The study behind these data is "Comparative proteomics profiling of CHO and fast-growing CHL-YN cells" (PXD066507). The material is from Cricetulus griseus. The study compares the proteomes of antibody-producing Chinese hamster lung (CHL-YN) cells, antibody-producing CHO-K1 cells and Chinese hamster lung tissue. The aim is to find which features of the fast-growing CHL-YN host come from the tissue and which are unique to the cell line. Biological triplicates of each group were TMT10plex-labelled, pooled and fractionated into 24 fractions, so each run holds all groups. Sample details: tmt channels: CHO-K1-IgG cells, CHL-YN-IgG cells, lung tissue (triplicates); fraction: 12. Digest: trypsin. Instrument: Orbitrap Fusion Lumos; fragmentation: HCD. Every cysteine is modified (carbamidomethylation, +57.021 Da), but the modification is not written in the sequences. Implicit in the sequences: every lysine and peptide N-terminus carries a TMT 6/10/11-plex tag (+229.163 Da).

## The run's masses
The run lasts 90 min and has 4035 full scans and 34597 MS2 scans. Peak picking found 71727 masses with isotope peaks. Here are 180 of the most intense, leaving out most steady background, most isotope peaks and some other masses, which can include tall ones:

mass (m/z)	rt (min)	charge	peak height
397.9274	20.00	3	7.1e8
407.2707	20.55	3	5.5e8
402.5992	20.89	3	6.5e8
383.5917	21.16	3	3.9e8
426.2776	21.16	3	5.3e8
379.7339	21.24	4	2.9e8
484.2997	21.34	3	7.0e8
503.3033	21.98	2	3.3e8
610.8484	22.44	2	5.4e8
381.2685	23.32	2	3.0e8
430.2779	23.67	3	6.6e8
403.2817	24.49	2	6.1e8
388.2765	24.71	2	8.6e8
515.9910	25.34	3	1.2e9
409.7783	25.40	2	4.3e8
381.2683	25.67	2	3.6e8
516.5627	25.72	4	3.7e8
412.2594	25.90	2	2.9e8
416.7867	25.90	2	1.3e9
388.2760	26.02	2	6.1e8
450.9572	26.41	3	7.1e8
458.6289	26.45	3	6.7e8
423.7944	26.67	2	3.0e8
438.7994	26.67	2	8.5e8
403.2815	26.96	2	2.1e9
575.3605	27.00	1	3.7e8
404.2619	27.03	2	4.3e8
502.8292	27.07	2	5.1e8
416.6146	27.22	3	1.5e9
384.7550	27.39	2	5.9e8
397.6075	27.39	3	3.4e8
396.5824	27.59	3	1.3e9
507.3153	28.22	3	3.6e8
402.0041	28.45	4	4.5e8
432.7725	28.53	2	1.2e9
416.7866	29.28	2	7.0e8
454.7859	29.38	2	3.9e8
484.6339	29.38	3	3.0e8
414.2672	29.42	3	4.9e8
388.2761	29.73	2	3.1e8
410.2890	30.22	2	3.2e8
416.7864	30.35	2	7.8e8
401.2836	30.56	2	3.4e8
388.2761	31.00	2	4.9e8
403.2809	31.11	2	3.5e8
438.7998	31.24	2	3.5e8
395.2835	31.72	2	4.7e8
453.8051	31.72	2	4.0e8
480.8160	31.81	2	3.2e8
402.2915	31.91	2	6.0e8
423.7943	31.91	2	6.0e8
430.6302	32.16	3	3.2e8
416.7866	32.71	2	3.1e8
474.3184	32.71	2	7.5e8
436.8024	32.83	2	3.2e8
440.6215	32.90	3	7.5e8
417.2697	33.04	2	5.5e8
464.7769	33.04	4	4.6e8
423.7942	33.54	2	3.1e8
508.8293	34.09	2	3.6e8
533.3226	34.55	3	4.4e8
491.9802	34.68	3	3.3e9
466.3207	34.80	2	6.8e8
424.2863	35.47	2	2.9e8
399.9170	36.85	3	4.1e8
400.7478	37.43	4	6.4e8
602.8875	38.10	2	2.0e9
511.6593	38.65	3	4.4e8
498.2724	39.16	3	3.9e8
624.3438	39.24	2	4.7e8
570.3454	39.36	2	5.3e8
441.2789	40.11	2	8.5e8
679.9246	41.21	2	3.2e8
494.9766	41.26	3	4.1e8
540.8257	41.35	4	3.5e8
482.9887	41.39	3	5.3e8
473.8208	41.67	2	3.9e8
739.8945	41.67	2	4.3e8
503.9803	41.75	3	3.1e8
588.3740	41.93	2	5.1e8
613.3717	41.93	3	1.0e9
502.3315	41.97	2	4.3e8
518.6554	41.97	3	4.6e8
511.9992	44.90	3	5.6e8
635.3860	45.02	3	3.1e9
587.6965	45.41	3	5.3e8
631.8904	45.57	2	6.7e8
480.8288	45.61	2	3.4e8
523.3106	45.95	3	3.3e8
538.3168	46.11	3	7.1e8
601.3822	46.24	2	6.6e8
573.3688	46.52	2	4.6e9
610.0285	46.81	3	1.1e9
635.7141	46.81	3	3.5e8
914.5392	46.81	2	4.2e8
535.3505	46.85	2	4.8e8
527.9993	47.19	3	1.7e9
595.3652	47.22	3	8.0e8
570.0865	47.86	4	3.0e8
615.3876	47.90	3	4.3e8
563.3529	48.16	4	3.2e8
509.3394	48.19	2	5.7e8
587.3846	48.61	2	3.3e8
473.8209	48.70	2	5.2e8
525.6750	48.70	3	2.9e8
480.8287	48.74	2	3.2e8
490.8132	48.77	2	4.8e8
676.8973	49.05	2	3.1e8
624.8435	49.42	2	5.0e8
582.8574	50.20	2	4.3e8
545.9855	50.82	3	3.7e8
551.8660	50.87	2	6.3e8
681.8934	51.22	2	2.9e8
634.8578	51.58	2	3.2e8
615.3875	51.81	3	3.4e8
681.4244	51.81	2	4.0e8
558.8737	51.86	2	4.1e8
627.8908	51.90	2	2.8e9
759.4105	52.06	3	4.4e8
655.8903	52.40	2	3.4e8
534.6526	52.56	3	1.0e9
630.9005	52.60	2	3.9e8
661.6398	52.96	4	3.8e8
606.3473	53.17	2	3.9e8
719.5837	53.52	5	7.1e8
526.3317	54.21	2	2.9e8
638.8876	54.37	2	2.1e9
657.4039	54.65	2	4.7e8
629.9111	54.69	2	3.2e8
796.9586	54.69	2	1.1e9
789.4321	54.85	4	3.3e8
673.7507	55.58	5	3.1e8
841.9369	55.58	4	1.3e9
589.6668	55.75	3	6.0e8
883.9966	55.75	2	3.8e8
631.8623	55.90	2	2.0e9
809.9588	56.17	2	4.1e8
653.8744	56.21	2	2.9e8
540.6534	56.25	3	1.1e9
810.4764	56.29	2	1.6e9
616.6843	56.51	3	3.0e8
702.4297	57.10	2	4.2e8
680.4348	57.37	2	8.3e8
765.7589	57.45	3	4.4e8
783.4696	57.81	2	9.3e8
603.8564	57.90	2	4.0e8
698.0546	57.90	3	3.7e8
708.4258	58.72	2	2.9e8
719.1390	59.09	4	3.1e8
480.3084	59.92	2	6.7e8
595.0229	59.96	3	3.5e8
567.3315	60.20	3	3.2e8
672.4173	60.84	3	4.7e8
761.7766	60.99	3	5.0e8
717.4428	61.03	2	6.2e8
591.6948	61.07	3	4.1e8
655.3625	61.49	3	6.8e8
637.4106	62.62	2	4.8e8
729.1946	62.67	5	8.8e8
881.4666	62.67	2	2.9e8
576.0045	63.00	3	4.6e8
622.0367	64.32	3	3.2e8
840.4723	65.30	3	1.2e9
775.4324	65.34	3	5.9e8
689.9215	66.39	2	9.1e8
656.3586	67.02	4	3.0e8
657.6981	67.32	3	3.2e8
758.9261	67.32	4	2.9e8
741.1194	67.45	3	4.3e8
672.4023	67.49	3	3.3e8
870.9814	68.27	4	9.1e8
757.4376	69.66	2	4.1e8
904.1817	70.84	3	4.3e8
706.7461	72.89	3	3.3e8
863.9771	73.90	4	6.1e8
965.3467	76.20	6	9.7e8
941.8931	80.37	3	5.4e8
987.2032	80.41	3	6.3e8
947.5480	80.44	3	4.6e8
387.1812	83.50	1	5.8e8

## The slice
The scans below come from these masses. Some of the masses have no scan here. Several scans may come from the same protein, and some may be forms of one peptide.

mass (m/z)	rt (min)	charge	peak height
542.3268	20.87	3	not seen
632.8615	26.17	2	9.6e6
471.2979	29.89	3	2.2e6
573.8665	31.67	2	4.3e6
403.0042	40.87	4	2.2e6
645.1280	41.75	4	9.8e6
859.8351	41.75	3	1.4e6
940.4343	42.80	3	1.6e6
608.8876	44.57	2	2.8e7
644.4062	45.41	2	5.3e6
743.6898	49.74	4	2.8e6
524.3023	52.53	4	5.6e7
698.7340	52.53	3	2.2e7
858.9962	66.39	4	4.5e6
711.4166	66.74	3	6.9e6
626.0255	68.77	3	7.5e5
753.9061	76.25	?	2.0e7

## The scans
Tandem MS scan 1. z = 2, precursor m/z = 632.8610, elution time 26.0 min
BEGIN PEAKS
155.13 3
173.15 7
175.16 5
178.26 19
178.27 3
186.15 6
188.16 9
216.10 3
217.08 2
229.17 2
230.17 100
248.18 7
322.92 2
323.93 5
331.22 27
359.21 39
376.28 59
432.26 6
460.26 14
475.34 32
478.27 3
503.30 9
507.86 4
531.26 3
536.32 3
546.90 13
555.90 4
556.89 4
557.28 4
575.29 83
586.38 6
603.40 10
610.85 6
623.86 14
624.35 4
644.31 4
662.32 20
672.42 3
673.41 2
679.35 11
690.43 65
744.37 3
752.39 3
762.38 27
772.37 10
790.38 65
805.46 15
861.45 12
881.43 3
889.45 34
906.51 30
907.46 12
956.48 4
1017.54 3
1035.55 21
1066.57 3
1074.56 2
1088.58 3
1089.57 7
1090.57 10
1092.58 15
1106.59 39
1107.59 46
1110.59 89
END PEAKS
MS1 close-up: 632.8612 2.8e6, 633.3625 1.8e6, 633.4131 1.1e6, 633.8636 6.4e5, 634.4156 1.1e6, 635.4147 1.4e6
Top hit: ETDSQVK - 99%
Protein: Elongation factor-like GTPase 1 (Efl1, A0A9J7FRL8)
Annotation: 376.28 -> y1, 475.34 -> y2, 603.40 -> y3, 690.43 -> y4, 805.46 -> y5, 906.51 -> y6, 359.21 -> b1, 460.26 -> b2, 575.29 -> b3, 662.32 -> b4, 790.38 -> b5, 889.45 -> b6, 586.38 -> y3-NH3, 672.42 -> y4-H2O, 673.41 -> y4-NH3, 557.28 -> b3-H2O, 644.31 -> b4-H2O, 772.37 -> b5-H2O, 331.22 -> a1, 432.26 -> a2, 762.38 -> a5, 861.45 -> a6, 623.86 -> prec-H2O^2, 624.35 -> prec-NH3^2, 216.10 -> internal SQ, 217.08 -> internal TD, 230.17 -> whole tag

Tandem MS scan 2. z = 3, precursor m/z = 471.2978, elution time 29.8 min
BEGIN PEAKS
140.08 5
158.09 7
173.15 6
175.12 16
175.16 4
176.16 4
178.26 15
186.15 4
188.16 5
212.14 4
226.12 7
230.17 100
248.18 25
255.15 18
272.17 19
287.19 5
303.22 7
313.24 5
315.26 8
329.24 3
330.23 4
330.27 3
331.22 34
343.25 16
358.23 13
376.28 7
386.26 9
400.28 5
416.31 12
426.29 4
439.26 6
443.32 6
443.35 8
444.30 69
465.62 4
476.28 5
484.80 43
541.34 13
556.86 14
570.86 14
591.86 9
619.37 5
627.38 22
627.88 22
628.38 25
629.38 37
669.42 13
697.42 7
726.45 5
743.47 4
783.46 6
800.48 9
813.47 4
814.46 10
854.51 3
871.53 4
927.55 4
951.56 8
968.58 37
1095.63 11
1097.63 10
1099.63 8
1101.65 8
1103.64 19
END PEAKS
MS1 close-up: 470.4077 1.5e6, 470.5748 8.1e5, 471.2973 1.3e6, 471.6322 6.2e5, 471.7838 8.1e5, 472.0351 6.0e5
Top hit: TLPQNKPR - 99%
Protein: Elongation factor-like GTPase 1 (Efl1, A0A9J7FRL8)
Annotation: 175.12 -> y1, 272.17 -> y2, 743.47 -> y4, 871.53 -> y5, 968.58 -> y6, 484.80 -> y6^2, 541.34 -> y7^2, 331.22 -> b1, 444.30 -> b2, 669.42 -> b4, 783.46 -> b5, 570.86 -> b6^2, 158.09 -> y1-NH3, 255.15 -> y2-NH3, 726.45 -> y4-NH3, 854.51 -> y5-NH3, 951.56 -> y6-NH3, 476.28 -> y6-NH3^2, 426.29 -> b2-H2O, 303.22 -> a1, 416.31 -> a2, 465.62 -> prec-NH3^3, 226.12 -> internal PQ, 697.42 -> internal PQNK, 230.17 -> whole tag

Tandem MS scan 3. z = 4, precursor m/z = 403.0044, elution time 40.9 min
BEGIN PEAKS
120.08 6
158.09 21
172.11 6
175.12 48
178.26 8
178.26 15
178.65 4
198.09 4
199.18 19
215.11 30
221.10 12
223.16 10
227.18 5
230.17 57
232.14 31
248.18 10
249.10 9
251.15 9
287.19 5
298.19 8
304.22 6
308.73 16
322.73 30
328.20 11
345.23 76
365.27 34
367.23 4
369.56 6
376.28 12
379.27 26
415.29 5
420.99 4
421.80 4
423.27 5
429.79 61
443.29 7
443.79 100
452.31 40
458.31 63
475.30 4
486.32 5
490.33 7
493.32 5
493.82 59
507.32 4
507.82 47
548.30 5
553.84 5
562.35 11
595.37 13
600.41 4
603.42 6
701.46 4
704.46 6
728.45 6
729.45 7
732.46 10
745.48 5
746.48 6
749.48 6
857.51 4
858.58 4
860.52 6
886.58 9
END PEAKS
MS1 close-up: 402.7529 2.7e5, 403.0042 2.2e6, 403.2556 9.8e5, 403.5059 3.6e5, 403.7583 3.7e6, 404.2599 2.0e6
Top hit: GKLEQHLIGR - 99%
Protein: Elongation factor-like GTPase 1 (Efl1, A0A9J7FRL8)
Annotation: 175.12 -> y1, 232.14 -> y2, 345.23 -> y3, 458.31 -> y4, 595.37 -> y5, 298.19 -> y5^2, 287.19 -> b1, 322.73 -> b2^2, 379.27 -> b3^2, 886.58 -> b4, 443.79 -> b4^2, 507.82 -> b5^2, 158.09 -> y1-NH3, 215.11 -> y2-NH3, 328.20 -> y3-NH3, 858.58 -> a4, 199.18 -> internal LI-CO, 223.16 -> internal HL-CO, 227.18 -> internal LI, 251.15 -> internal HL, 728.45 -> internal KLEQ, 230.17 -> whole tag

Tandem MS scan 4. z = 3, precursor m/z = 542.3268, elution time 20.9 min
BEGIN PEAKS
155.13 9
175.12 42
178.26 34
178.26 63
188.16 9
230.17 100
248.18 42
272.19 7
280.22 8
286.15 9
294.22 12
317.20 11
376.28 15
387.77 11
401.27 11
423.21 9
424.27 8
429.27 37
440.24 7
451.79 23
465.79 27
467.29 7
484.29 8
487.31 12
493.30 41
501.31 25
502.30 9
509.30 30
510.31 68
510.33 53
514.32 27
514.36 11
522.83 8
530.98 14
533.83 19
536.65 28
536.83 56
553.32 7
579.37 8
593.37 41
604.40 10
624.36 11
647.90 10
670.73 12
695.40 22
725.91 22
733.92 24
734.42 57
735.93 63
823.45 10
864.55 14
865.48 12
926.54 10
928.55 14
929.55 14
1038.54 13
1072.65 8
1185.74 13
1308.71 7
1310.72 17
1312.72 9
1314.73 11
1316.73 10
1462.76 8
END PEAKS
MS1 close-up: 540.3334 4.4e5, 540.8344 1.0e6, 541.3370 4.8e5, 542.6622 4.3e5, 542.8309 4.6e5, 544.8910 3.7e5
Top hit: KNTQAALHQR - 99%
Protein: Early endosome antigen 1 (LOC100758601, A0A8C2LK40)
Annotation: 175.12 -> y1, 440.24 -> y3, 553.32 -> y4, 624.36 -> y5, 695.40 -> y6, 823.45 -> y7, 1038.54 -> y9, 294.22 -> b1^2, 465.79 -> b4^2, 501.31 -> b5^2, 1072.65 -> b6, 536.83 -> b6^2, 1185.74 -> b7, 593.37 -> b7^2, 286.15 -> y2-NH3, 423.21 -> y3-NH3, 536.65 -> prec-NH3^3, 230.17 -> whole tag

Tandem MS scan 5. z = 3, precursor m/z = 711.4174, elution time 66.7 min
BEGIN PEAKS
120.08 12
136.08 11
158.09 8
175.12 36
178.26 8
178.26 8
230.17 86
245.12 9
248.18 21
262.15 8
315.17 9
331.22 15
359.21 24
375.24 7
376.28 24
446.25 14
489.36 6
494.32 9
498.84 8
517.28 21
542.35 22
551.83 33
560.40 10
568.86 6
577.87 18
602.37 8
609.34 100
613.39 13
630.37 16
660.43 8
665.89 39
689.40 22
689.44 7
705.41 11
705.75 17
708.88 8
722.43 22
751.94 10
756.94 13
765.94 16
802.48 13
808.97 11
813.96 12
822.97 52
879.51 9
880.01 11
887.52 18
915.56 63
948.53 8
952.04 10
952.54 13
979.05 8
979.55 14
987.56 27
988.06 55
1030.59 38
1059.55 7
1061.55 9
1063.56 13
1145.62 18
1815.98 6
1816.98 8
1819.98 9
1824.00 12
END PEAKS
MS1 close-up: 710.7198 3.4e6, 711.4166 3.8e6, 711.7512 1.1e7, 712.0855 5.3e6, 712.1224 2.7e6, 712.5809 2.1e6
Top hit: ESAIKDDLISNIISR - 99%
Protein: Transmembrane protein 126A (H671_3g9106, A0A061IB23)
Annotation: 175.12 -> y1, 262.15 -> y2, 375.24 -> y3, 602.37 -> y5, 689.40 -> y6, 802.48 -> y7, 915.56 -> y8, 1030.59 -> y9, 1145.62 -> y10, 751.94 -> y11^2, 887.52 -> y14^2, 359.21 -> b1, 446.25 -> b2, 517.28 -> b3, 630.37 -> b4, 494.32 -> b5^2, 551.83 -> b6^2, 609.34 -> b7^2, 665.89 -> b8^2, 722.43 -> b9^2, 765.94 -> b10^2, 822.97 -> b11^2, 879.51 -> b12^2, 158.09 -> y1-NH3, 245.12 -> y2-NH3, 756.94 -> b10-H2O^2, 813.96 -> b11-H2O^2, 331.22 -> a1, 705.41 -> prec-H2O^3, 705.75 -> prec-NH3^3, 315.17 -> internal ISN, 230.17 -> whole tag, 880.01 -> b12^2 M+1

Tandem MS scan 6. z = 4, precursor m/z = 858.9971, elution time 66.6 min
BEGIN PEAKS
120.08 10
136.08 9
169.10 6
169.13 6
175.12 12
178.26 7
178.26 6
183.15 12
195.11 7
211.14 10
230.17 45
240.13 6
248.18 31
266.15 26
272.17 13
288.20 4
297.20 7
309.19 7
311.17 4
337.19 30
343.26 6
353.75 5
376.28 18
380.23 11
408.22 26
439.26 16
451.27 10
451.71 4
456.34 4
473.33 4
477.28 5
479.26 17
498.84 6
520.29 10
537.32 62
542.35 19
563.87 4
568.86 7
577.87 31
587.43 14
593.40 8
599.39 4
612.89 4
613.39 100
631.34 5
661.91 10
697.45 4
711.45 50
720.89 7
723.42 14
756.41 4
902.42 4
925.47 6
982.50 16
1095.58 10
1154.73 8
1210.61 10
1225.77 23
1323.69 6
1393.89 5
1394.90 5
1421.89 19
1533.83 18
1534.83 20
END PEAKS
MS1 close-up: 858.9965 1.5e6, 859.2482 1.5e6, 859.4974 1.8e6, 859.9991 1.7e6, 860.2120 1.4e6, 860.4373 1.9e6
Top hit: KPAAGLSAAPVPPAAAAPLLDLGSDSVPPAPR - 99%
Protein: Reticulon (Rtn4, A0A9J7J7W4)
Annotation: 175.12 -> y1, 272.17 -> y2, 537.32 -> y5, 723.42 -> y7, 925.47 -> y9, 982.50 -> y10, 1095.58 -> y11, 1210.61 -> y12, 1323.69 -> y13, 1533.83 -> y15, 587.43 -> b1, 498.84 -> b6^2, 542.35 -> b7^2, 1154.73 -> b8, 577.87 -> b8^2, 1225.77 -> b9, 613.39 -> b9^2, 661.91 -> b10^2, 1421.89 -> b11, 711.45 -> b11^2, 520.29 -> y5-NH3, 568.86 -> b8-H2O^2, 1393.89 -> a11, 169.10 -> internal PA, 183.15 -> internal PL-CO, 195.11 -> internal PP, 211.14 -> internal PL, 240.13 -> internal PAA, 266.15 -> internal PPA, 311.17 -> internal PAAA, 337.19 -> internal PPAA, 408.22 -> internal PPAAA, 439.26 -> internal PLLD, 479.26 -> internal PPAAAA, 230.17 -> whole tag, 1394.90 -> a11 M+1, 1534.83 -> y15 M+1

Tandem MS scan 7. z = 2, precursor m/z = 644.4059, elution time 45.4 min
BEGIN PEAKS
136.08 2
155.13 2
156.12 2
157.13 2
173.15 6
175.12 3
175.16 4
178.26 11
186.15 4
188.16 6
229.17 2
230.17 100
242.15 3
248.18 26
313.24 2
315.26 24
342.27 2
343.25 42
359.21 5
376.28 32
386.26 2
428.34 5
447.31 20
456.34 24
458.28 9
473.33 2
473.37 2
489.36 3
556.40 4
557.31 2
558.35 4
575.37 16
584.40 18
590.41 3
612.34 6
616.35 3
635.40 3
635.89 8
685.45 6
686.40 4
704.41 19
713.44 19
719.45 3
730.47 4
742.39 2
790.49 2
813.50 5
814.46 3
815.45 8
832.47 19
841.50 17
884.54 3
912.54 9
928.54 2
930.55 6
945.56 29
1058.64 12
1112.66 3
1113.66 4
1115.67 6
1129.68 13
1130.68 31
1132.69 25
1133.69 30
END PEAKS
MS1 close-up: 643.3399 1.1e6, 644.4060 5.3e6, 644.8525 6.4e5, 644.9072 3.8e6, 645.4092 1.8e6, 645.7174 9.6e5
Top hit: LLQEQAK - 99%
Protein: Early endosome antigen 1 (LOC100758601, A0A8C2LK40)
Annotation: 376.28 -> y1, 447.31 -> y2, 575.37 -> y3, 704.41 -> y4, 832.47 -> y5, 945.56 -> y6, 343.25 -> b1, 456.34 -> b2, 584.40 -> b3, 713.44 -> b4, 841.50 -> b5, 912.54 -> b6, 558.35 -> y3-NH3, 686.40 -> y4-H2O, 814.46 -> y5-H2O, 815.45 -> y5-NH3, 928.54 -> y6-NH3, 315.26 -> a1, 428.34 -> a2, 556.40 -> a3, 685.45 -> a4, 813.50 -> a5, 884.54 -> a6, 635.40 -> prec-H2O^2, 635.89 -> prec-NH3^2, 242.15 -> internal LQ, 230.17 -> whole tag

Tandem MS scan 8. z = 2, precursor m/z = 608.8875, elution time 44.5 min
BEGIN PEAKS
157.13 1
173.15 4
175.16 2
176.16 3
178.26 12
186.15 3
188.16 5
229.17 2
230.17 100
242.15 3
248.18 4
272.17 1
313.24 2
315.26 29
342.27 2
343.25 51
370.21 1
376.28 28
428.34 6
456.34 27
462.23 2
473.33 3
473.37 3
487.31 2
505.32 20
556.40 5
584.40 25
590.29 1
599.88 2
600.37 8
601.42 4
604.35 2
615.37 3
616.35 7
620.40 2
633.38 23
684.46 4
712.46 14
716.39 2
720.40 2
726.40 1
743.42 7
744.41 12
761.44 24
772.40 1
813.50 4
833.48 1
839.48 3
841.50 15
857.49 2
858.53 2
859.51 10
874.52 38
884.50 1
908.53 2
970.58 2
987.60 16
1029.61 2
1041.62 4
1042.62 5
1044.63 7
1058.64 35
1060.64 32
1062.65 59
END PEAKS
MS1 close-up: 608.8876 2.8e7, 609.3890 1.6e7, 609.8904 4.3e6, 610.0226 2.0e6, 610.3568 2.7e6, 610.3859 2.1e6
Top hit: unassigned

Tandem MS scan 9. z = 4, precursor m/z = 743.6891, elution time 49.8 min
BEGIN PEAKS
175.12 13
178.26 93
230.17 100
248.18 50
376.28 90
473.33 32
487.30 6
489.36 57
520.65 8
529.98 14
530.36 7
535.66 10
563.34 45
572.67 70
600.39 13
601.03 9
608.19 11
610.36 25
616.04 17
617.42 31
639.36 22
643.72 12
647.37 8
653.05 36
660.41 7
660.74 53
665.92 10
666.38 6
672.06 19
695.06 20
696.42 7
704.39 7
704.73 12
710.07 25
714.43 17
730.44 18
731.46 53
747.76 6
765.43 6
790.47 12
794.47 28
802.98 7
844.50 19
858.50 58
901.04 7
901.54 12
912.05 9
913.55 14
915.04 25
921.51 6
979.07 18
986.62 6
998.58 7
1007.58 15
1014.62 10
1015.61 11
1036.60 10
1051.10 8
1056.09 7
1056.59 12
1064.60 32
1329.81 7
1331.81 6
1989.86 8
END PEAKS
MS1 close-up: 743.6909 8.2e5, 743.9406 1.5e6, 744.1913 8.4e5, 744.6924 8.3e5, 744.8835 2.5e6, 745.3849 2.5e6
Top hit: QKEKEEQQLQGNINQLK - 99%
Protein: Early endosome antigen 1 (LOC100758601, A0A8C2LK40)
Annotation: 376.28 -> y1, 489.36 -> y2, 617.42 -> y3, 731.46 -> y4, 1015.61 -> y7, 665.92 -> b5^2, 730.44 -> b6^2, 487.30 -> b6^3, 794.47 -> b7^2, 529.98 -> b7^3, 858.50 -> b8^2, 572.67 -> b8^3, 915.04 -> b9^2, 610.36 -> b9^3, 979.07 -> b10^2, 653.05 -> b10^3, 1007.58 -> b11^2, 672.06 -> b11^3, 1064.60 -> b12^2, 710.07 -> b12^3, 747.76 -> b13^3, 600.39 -> y3-NH3, 714.43 -> y4-NH3, 998.58 -> y7-NH3, 1056.09 -> b12-NH3^2, 230.17 -> whole tag, 1056.59 -> b12-NH3^2 M+1

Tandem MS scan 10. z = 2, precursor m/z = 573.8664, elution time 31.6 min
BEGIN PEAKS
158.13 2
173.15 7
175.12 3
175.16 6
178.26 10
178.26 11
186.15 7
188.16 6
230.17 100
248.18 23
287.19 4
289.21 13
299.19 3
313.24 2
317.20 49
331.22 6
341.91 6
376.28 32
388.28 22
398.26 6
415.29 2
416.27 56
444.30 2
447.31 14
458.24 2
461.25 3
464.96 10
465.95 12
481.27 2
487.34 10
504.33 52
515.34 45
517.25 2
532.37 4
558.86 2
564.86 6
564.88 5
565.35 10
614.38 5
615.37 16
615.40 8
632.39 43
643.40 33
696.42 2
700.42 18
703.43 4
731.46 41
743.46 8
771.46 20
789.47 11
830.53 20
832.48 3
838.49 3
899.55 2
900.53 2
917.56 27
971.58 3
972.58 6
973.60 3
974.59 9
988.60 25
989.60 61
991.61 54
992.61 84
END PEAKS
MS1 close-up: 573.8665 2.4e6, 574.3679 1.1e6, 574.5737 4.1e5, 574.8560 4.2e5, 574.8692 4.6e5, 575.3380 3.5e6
Top hit: SVVQGAK - 95%
Protein: 3-keto-steroid reductase/17-beta-hydroxysteroid dehydrogenase 7 (Hsd17b7, A0A8C2LZB1)
Annotation: 376.28 -> y1, 447.31 -> y2, 504.33 -> y3, 632.39 -> y4, 731.46 -> y5, 830.53 -> y6, 317.20 -> b1, 416.27 -> b2, 515.34 -> b3, 643.40 -> b4, 700.42 -> b5, 771.46 -> b6, 614.38 -> y4-H2O, 615.37 -> y4-NH3, 398.26 -> b2-H2O, 289.21 -> a1, 388.28 -> a2, 487.34 -> a3, 615.40 -> a4, 743.46 -> a6, 564.86 -> prec-H2O^2, 565.35 -> prec-NH3^2, 230.17 -> whole tag

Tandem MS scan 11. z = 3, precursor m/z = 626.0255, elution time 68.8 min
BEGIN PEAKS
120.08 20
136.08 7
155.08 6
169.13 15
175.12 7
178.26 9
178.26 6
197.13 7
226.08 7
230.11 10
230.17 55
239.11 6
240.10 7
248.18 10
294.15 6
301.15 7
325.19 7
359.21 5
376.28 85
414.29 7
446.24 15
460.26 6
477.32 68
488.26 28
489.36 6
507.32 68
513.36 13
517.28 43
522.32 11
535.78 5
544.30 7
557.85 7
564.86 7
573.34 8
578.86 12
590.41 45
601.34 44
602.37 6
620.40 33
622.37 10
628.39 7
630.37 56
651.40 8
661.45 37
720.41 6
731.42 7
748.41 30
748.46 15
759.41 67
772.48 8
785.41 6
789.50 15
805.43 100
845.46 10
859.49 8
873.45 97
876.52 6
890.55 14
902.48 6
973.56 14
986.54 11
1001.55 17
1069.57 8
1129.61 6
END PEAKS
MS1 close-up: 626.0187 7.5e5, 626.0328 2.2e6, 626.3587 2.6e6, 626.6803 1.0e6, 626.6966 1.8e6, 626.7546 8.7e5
Top hit: SEALENITQALTK - 90%
Protein: Early endosome antigen 1 (LOC100758601, A0A8C2LK40)
Annotation: 376.28 -> y1, 477.32 -> y2, 590.41 -> y3, 661.45 -> y4, 789.50 -> y5, 890.55 -> y6, 446.24 -> b2, 517.28 -> b3, 630.37 -> b4, 759.41 -> b5, 873.45 -> b6, 986.54 -> b7, 772.48 -> y5-NH3, 1069.57 -> b8-H2O, 602.37 -> a4, 845.46 -> a6, 230.11 -> internal TQ, 301.15 -> internal TQA, 230.17 -> whole tag

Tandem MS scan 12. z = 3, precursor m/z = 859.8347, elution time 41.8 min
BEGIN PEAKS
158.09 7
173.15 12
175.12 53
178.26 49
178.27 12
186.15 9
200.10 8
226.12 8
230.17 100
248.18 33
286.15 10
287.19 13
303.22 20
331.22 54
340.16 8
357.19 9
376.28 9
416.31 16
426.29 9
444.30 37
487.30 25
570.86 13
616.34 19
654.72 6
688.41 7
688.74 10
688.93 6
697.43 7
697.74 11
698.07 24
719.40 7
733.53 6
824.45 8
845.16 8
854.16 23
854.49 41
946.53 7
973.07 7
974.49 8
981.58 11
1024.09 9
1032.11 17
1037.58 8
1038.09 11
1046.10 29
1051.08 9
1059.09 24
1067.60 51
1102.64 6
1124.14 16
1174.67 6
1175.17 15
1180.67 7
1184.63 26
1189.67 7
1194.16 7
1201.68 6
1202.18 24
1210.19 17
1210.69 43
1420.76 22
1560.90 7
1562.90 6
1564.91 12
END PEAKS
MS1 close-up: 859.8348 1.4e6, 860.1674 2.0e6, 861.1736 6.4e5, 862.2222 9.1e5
Relative to scan 2, this peptide measures about 1165.61 Da heavier. Shared peaks include that scan's b1, b2, b6^2 and y1. Shifted by that mass, divided by the ion's charge: that scan's y6^2 to 1067.60 (y16^2 here), y7^2 to 1124.14 (y17^2 here).
Top hit: TLPQNKPRPLTQEEIAQR - 99%
Protein: Elongation factor-like GTPase 1 (Efl1, A0A9J7FRL8)
Annotation: 175.12 -> y1, 487.30 -> y4, 616.34 -> y5, 974.49 -> y8, 1184.63 -> y10, 719.40 -> y12^2, 1067.60 -> y16^2, 1124.14 -> y17^2, 331.22 -> b1, 444.30 -> b2, 570.86 -> b6^2, 981.58 -> b13^2, 1046.10 -> b14^2, 1102.64 -> b15^2, 158.09 -> y1-NH3, 286.15 -> y2-NH3, 357.19 -> y3-NH3, 1420.76 -> y12-NH3, 946.53 -> y14-NH3^2, 1059.09 -> y16-NH3^2, 426.29 -> b2-H2O, 688.93 -> b8-NH3^2, 973.07 -> b13-NH3^2, 1037.58 -> b14-NH3^2, 303.22 -> a1, 416.31 -> a2, 854.16 -> prec-NH3^3, 200.10 -> internal AQ, 226.12 -> internal PQ, 340.16 -> internal PQN, 230.17 -> whole tag, 854.49 -> prec-NH3^3 M+1, 1038.09 -> b14-NH3^2 M+1

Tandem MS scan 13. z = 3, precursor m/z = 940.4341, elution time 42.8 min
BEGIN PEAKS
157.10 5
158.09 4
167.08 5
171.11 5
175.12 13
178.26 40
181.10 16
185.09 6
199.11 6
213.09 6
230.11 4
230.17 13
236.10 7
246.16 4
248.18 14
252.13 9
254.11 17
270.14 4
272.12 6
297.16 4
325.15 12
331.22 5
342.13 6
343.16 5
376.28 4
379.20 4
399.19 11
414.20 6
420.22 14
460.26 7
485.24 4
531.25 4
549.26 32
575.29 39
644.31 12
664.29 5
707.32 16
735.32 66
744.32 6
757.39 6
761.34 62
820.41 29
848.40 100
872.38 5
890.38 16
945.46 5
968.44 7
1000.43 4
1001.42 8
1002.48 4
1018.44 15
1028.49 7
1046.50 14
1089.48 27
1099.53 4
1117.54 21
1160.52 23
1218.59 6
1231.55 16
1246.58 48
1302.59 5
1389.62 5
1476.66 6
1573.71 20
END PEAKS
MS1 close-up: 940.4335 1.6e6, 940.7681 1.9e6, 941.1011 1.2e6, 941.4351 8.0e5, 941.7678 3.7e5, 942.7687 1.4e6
Top hit: TEDCLPTAEPSSAAAAQEPDESSAR - 99%
Protein: RIKEN cDNA A430005L14 gene (CUNH1orf174, A0A8C2LMB0)
Annotation: 175.12 -> y1, 246.16 -> y2, 420.22 -> y4, 549.26 -> y5, 664.29 -> y6, 761.34 -> y7, 890.38 -> y8, 1018.44 -> y9, 1089.48 -> y10, 1160.52 -> y11, 1231.55 -> y12, 1302.59 -> y13, 1389.62 -> y14, 1476.66 -> y15, 1573.71 -> y16, 331.22 -> b1, 460.26 -> b2, 575.29 -> b3, 735.32 -> b4, 848.40 -> b5, 945.46 -> b6, 1046.50 -> b7, 1117.54 -> b8, 1246.58 -> b9, 158.09 -> y1-NH3, 531.25 -> y5-H2O, 744.32 -> y7-NH3, 872.38 -> y8-H2O, 1000.43 -> y9-H2O, 1001.42 -> y9-NH3, 1028.49 -> b7-H2O, 1099.53 -> b8-H2O, 707.32 -> a4, 820.41 -> a5, 1218.59 -> a9, 157.10 -> internal PS-CO, 167.08 -> internal PS-H2O, 171.11 -> internal PT-CO, 181.10 -> internal PT-H2O, 185.09 -> internal PS, 199.11 -> internal PT, 213.09 -> internal PD, 230.11 -> internal SAA, 252.13 -> internal PTA-H2O, 254.11 -> internal PSS-H2O, 270.14 -> internal PTA, 272.12 -> internal PSS, 342.13 -> internal EPD, 343.16 -> internal PSSA, 399.19 -> internal PTAE, 414.20 -> internal PSSAA, 485.24 -> internal PSSAAA, 230.17 -> whole tag

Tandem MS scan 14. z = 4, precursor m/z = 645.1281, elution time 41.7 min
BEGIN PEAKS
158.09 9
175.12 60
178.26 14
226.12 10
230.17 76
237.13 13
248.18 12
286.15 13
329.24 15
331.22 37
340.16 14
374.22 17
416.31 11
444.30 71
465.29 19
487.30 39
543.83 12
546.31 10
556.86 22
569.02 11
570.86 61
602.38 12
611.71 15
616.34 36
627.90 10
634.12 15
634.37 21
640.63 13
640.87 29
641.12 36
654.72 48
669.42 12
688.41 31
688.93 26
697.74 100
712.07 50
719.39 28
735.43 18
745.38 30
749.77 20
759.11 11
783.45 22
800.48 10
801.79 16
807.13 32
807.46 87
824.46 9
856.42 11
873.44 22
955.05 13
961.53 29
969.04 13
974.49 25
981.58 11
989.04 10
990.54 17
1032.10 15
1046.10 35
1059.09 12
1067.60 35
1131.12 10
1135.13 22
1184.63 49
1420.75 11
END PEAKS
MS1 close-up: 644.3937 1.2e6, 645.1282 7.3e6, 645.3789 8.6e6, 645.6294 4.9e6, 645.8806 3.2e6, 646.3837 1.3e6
Same neutral mass as scan 12, at another charge and at about the same time. The peaks in common include scan 12's b14^2, y1, y4, y5, y8, y10, y12^2 and y16^2.
Top hit: TLPQNKPRPLTQEEIAQR - 99%
Protein: Elongation factor-like GTPase 1 (Efl1, A0A9J7FRL8)
Annotation: 175.12 -> y1, 374.22 -> y3, 487.30 -> y4, 616.34 -> y5, 745.38 -> y6, 873.44 -> y7, 974.49 -> y8, 1184.63 -> y10, 719.39 -> y12^2, 955.05 -> y14^2, 1067.60 -> y16^2, 712.07 -> y16^3, 749.77 -> y17^3, 331.22 -> b1, 444.30 -> b2, 669.42 -> b4, 783.45 -> b5, 570.86 -> b6^2, 465.29 -> b8^3, 569.02 -> b11^3, 611.71 -> b12^3, 981.58 -> b13^2, 654.72 -> b13^3, 1046.10 -> b14^2, 697.74 -> b14^3, 735.43 -> b15^3, 759.11 -> b16^3, 158.09 -> y1-NH3, 286.15 -> y2-NH3, 856.42 -> y7-NH3, 1420.75 -> y12-NH3, 1059.09 -> y16-NH3^2, 688.93 -> b8-NH3^2, 416.31 -> a2, 640.63 -> prec-H2O^4, 640.87 -> prec-NH3^4, 226.12 -> internal PQ, 340.16 -> internal PQN, 230.17 -> whole tag, 641.12 -> prec-NH3^4 M+1

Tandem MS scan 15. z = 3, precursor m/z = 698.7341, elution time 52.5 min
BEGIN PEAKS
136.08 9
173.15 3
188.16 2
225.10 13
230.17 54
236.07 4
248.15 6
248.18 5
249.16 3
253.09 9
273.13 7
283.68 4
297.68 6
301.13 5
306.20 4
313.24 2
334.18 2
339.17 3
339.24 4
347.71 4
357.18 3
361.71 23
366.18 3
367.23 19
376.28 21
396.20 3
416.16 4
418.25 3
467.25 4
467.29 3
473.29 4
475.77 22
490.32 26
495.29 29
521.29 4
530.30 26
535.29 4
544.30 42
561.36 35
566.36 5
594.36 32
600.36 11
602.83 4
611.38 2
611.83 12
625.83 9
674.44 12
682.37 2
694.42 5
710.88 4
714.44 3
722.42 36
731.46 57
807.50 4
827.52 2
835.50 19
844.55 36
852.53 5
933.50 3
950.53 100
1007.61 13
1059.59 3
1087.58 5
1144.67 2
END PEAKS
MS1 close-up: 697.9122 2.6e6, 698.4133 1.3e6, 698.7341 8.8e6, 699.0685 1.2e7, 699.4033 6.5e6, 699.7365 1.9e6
Top hit: HQVQIDHYLGLANK - 99%
Protein: Reticulon (Rtn4, A0A9J7J7W4)
Annotation: 376.28 -> y1, 490.32 -> y2, 561.36 -> y3, 674.44 -> y4, 731.46 -> y5, 844.55 -> y6, 1007.61 -> y7, 1144.67 -> y8, 367.23 -> b1, 495.29 -> b2, 248.15 -> b2^2, 594.36 -> b3, 297.68 -> b3^2, 722.42 -> b4, 361.71 -> b4^2, 835.50 -> b5, 418.25 -> b5^2, 950.53 -> b6, 475.77 -> b6^2, 1087.58 -> b7, 544.30 -> b7^2, 625.83 -> b8^2, 682.37 -> b9^2, 710.88 -> b10^2, 473.29 -> y2-NH3, 714.44 -> y5-NH3, 827.52 -> y6-NH3, 933.50 -> b6-NH3, 467.25 -> b6-NH3^2, 535.29 -> b7-H2O^2, 339.24 -> a1, 467.29 -> a2, 566.36 -> a3, 694.42 -> a4, 807.50 -> a5, 1059.59 -> a7, 225.10 -> internal DH-CO, 253.09 -> internal DH, 273.13 -> internal HY-CO, 301.13 -> internal HY, 334.18 -> internal YLG, 357.18 -> internal QID, 366.18 -> internal IDH, 416.16 -> internal DHY, 136.08 -> Y immonium, 230.17 -> whole tag

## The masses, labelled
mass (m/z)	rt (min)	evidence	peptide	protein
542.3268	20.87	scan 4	KNTQAALHQR	Early endosome antigen 1 (A0A8C2LK40)
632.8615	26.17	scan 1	ETDSQVK	Efl1
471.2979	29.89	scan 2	TLPQNKPR	Efl1
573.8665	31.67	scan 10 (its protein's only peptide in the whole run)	SVVQGAK	Hsd17b7 (rests on one peptide)
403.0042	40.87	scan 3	GKLEQHLIGR	Efl1
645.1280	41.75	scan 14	TLPQNKPRPLTQEEIAQR	Efl1
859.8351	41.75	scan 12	TLPQNKPRPLTQEEIAQR	Efl1
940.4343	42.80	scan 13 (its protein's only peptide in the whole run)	TEDCLPTAEPSSAAAAQEPDESSAR	CUNH1orf174 (rests on one peptide)
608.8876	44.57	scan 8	unlabelled	-
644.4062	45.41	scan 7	LLQEQAK	Early endosome antigen 1 (A0A8C2LK40)
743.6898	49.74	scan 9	QKEKEEQQLQGNINQLK	Early endosome antigen 1 (A0A8C2LK40)
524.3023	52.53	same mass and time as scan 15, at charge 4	HQVQIDHYLGLANK	Rtn4
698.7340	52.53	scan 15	HQVQIDHYLGLANK	Rtn4
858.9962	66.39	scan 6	KPAAGLSAAPVPPAAAAPLLDLGSDSVPPAPR	Rtn4
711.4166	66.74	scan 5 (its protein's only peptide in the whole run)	ESAIKDDLISNIISR	Transmembrane protein 126A (A0A061IB23) (rests on one peptide)
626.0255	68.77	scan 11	SEALENITQALTK	Early endosome antigen 1 (A0A8C2LK40)
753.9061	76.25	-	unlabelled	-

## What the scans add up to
- Scans 1, 2, 3, 12 and 14: 4 peptides of Elongation factor-like GTPase 1 (Efl1, A0A9J7FRL8). These scans cover residues 193-199, 424-441 and 805-814 of its 1127 residues.
- Scans 4, 7, 9 and 11: 4 peptides of Early endosome antigen 1 (LOC100758601, A0A8C2LK40). These scans cover residues 333-342, 792-804, 949-965 and 1195-1201 of its 1411 residues.
- Scans 6 and 15: 2 peptides of Reticulon (Rtn4, A0A9J7J7W4). These scans cover residues 62-93 and 1152-1165 of its 1186 residues.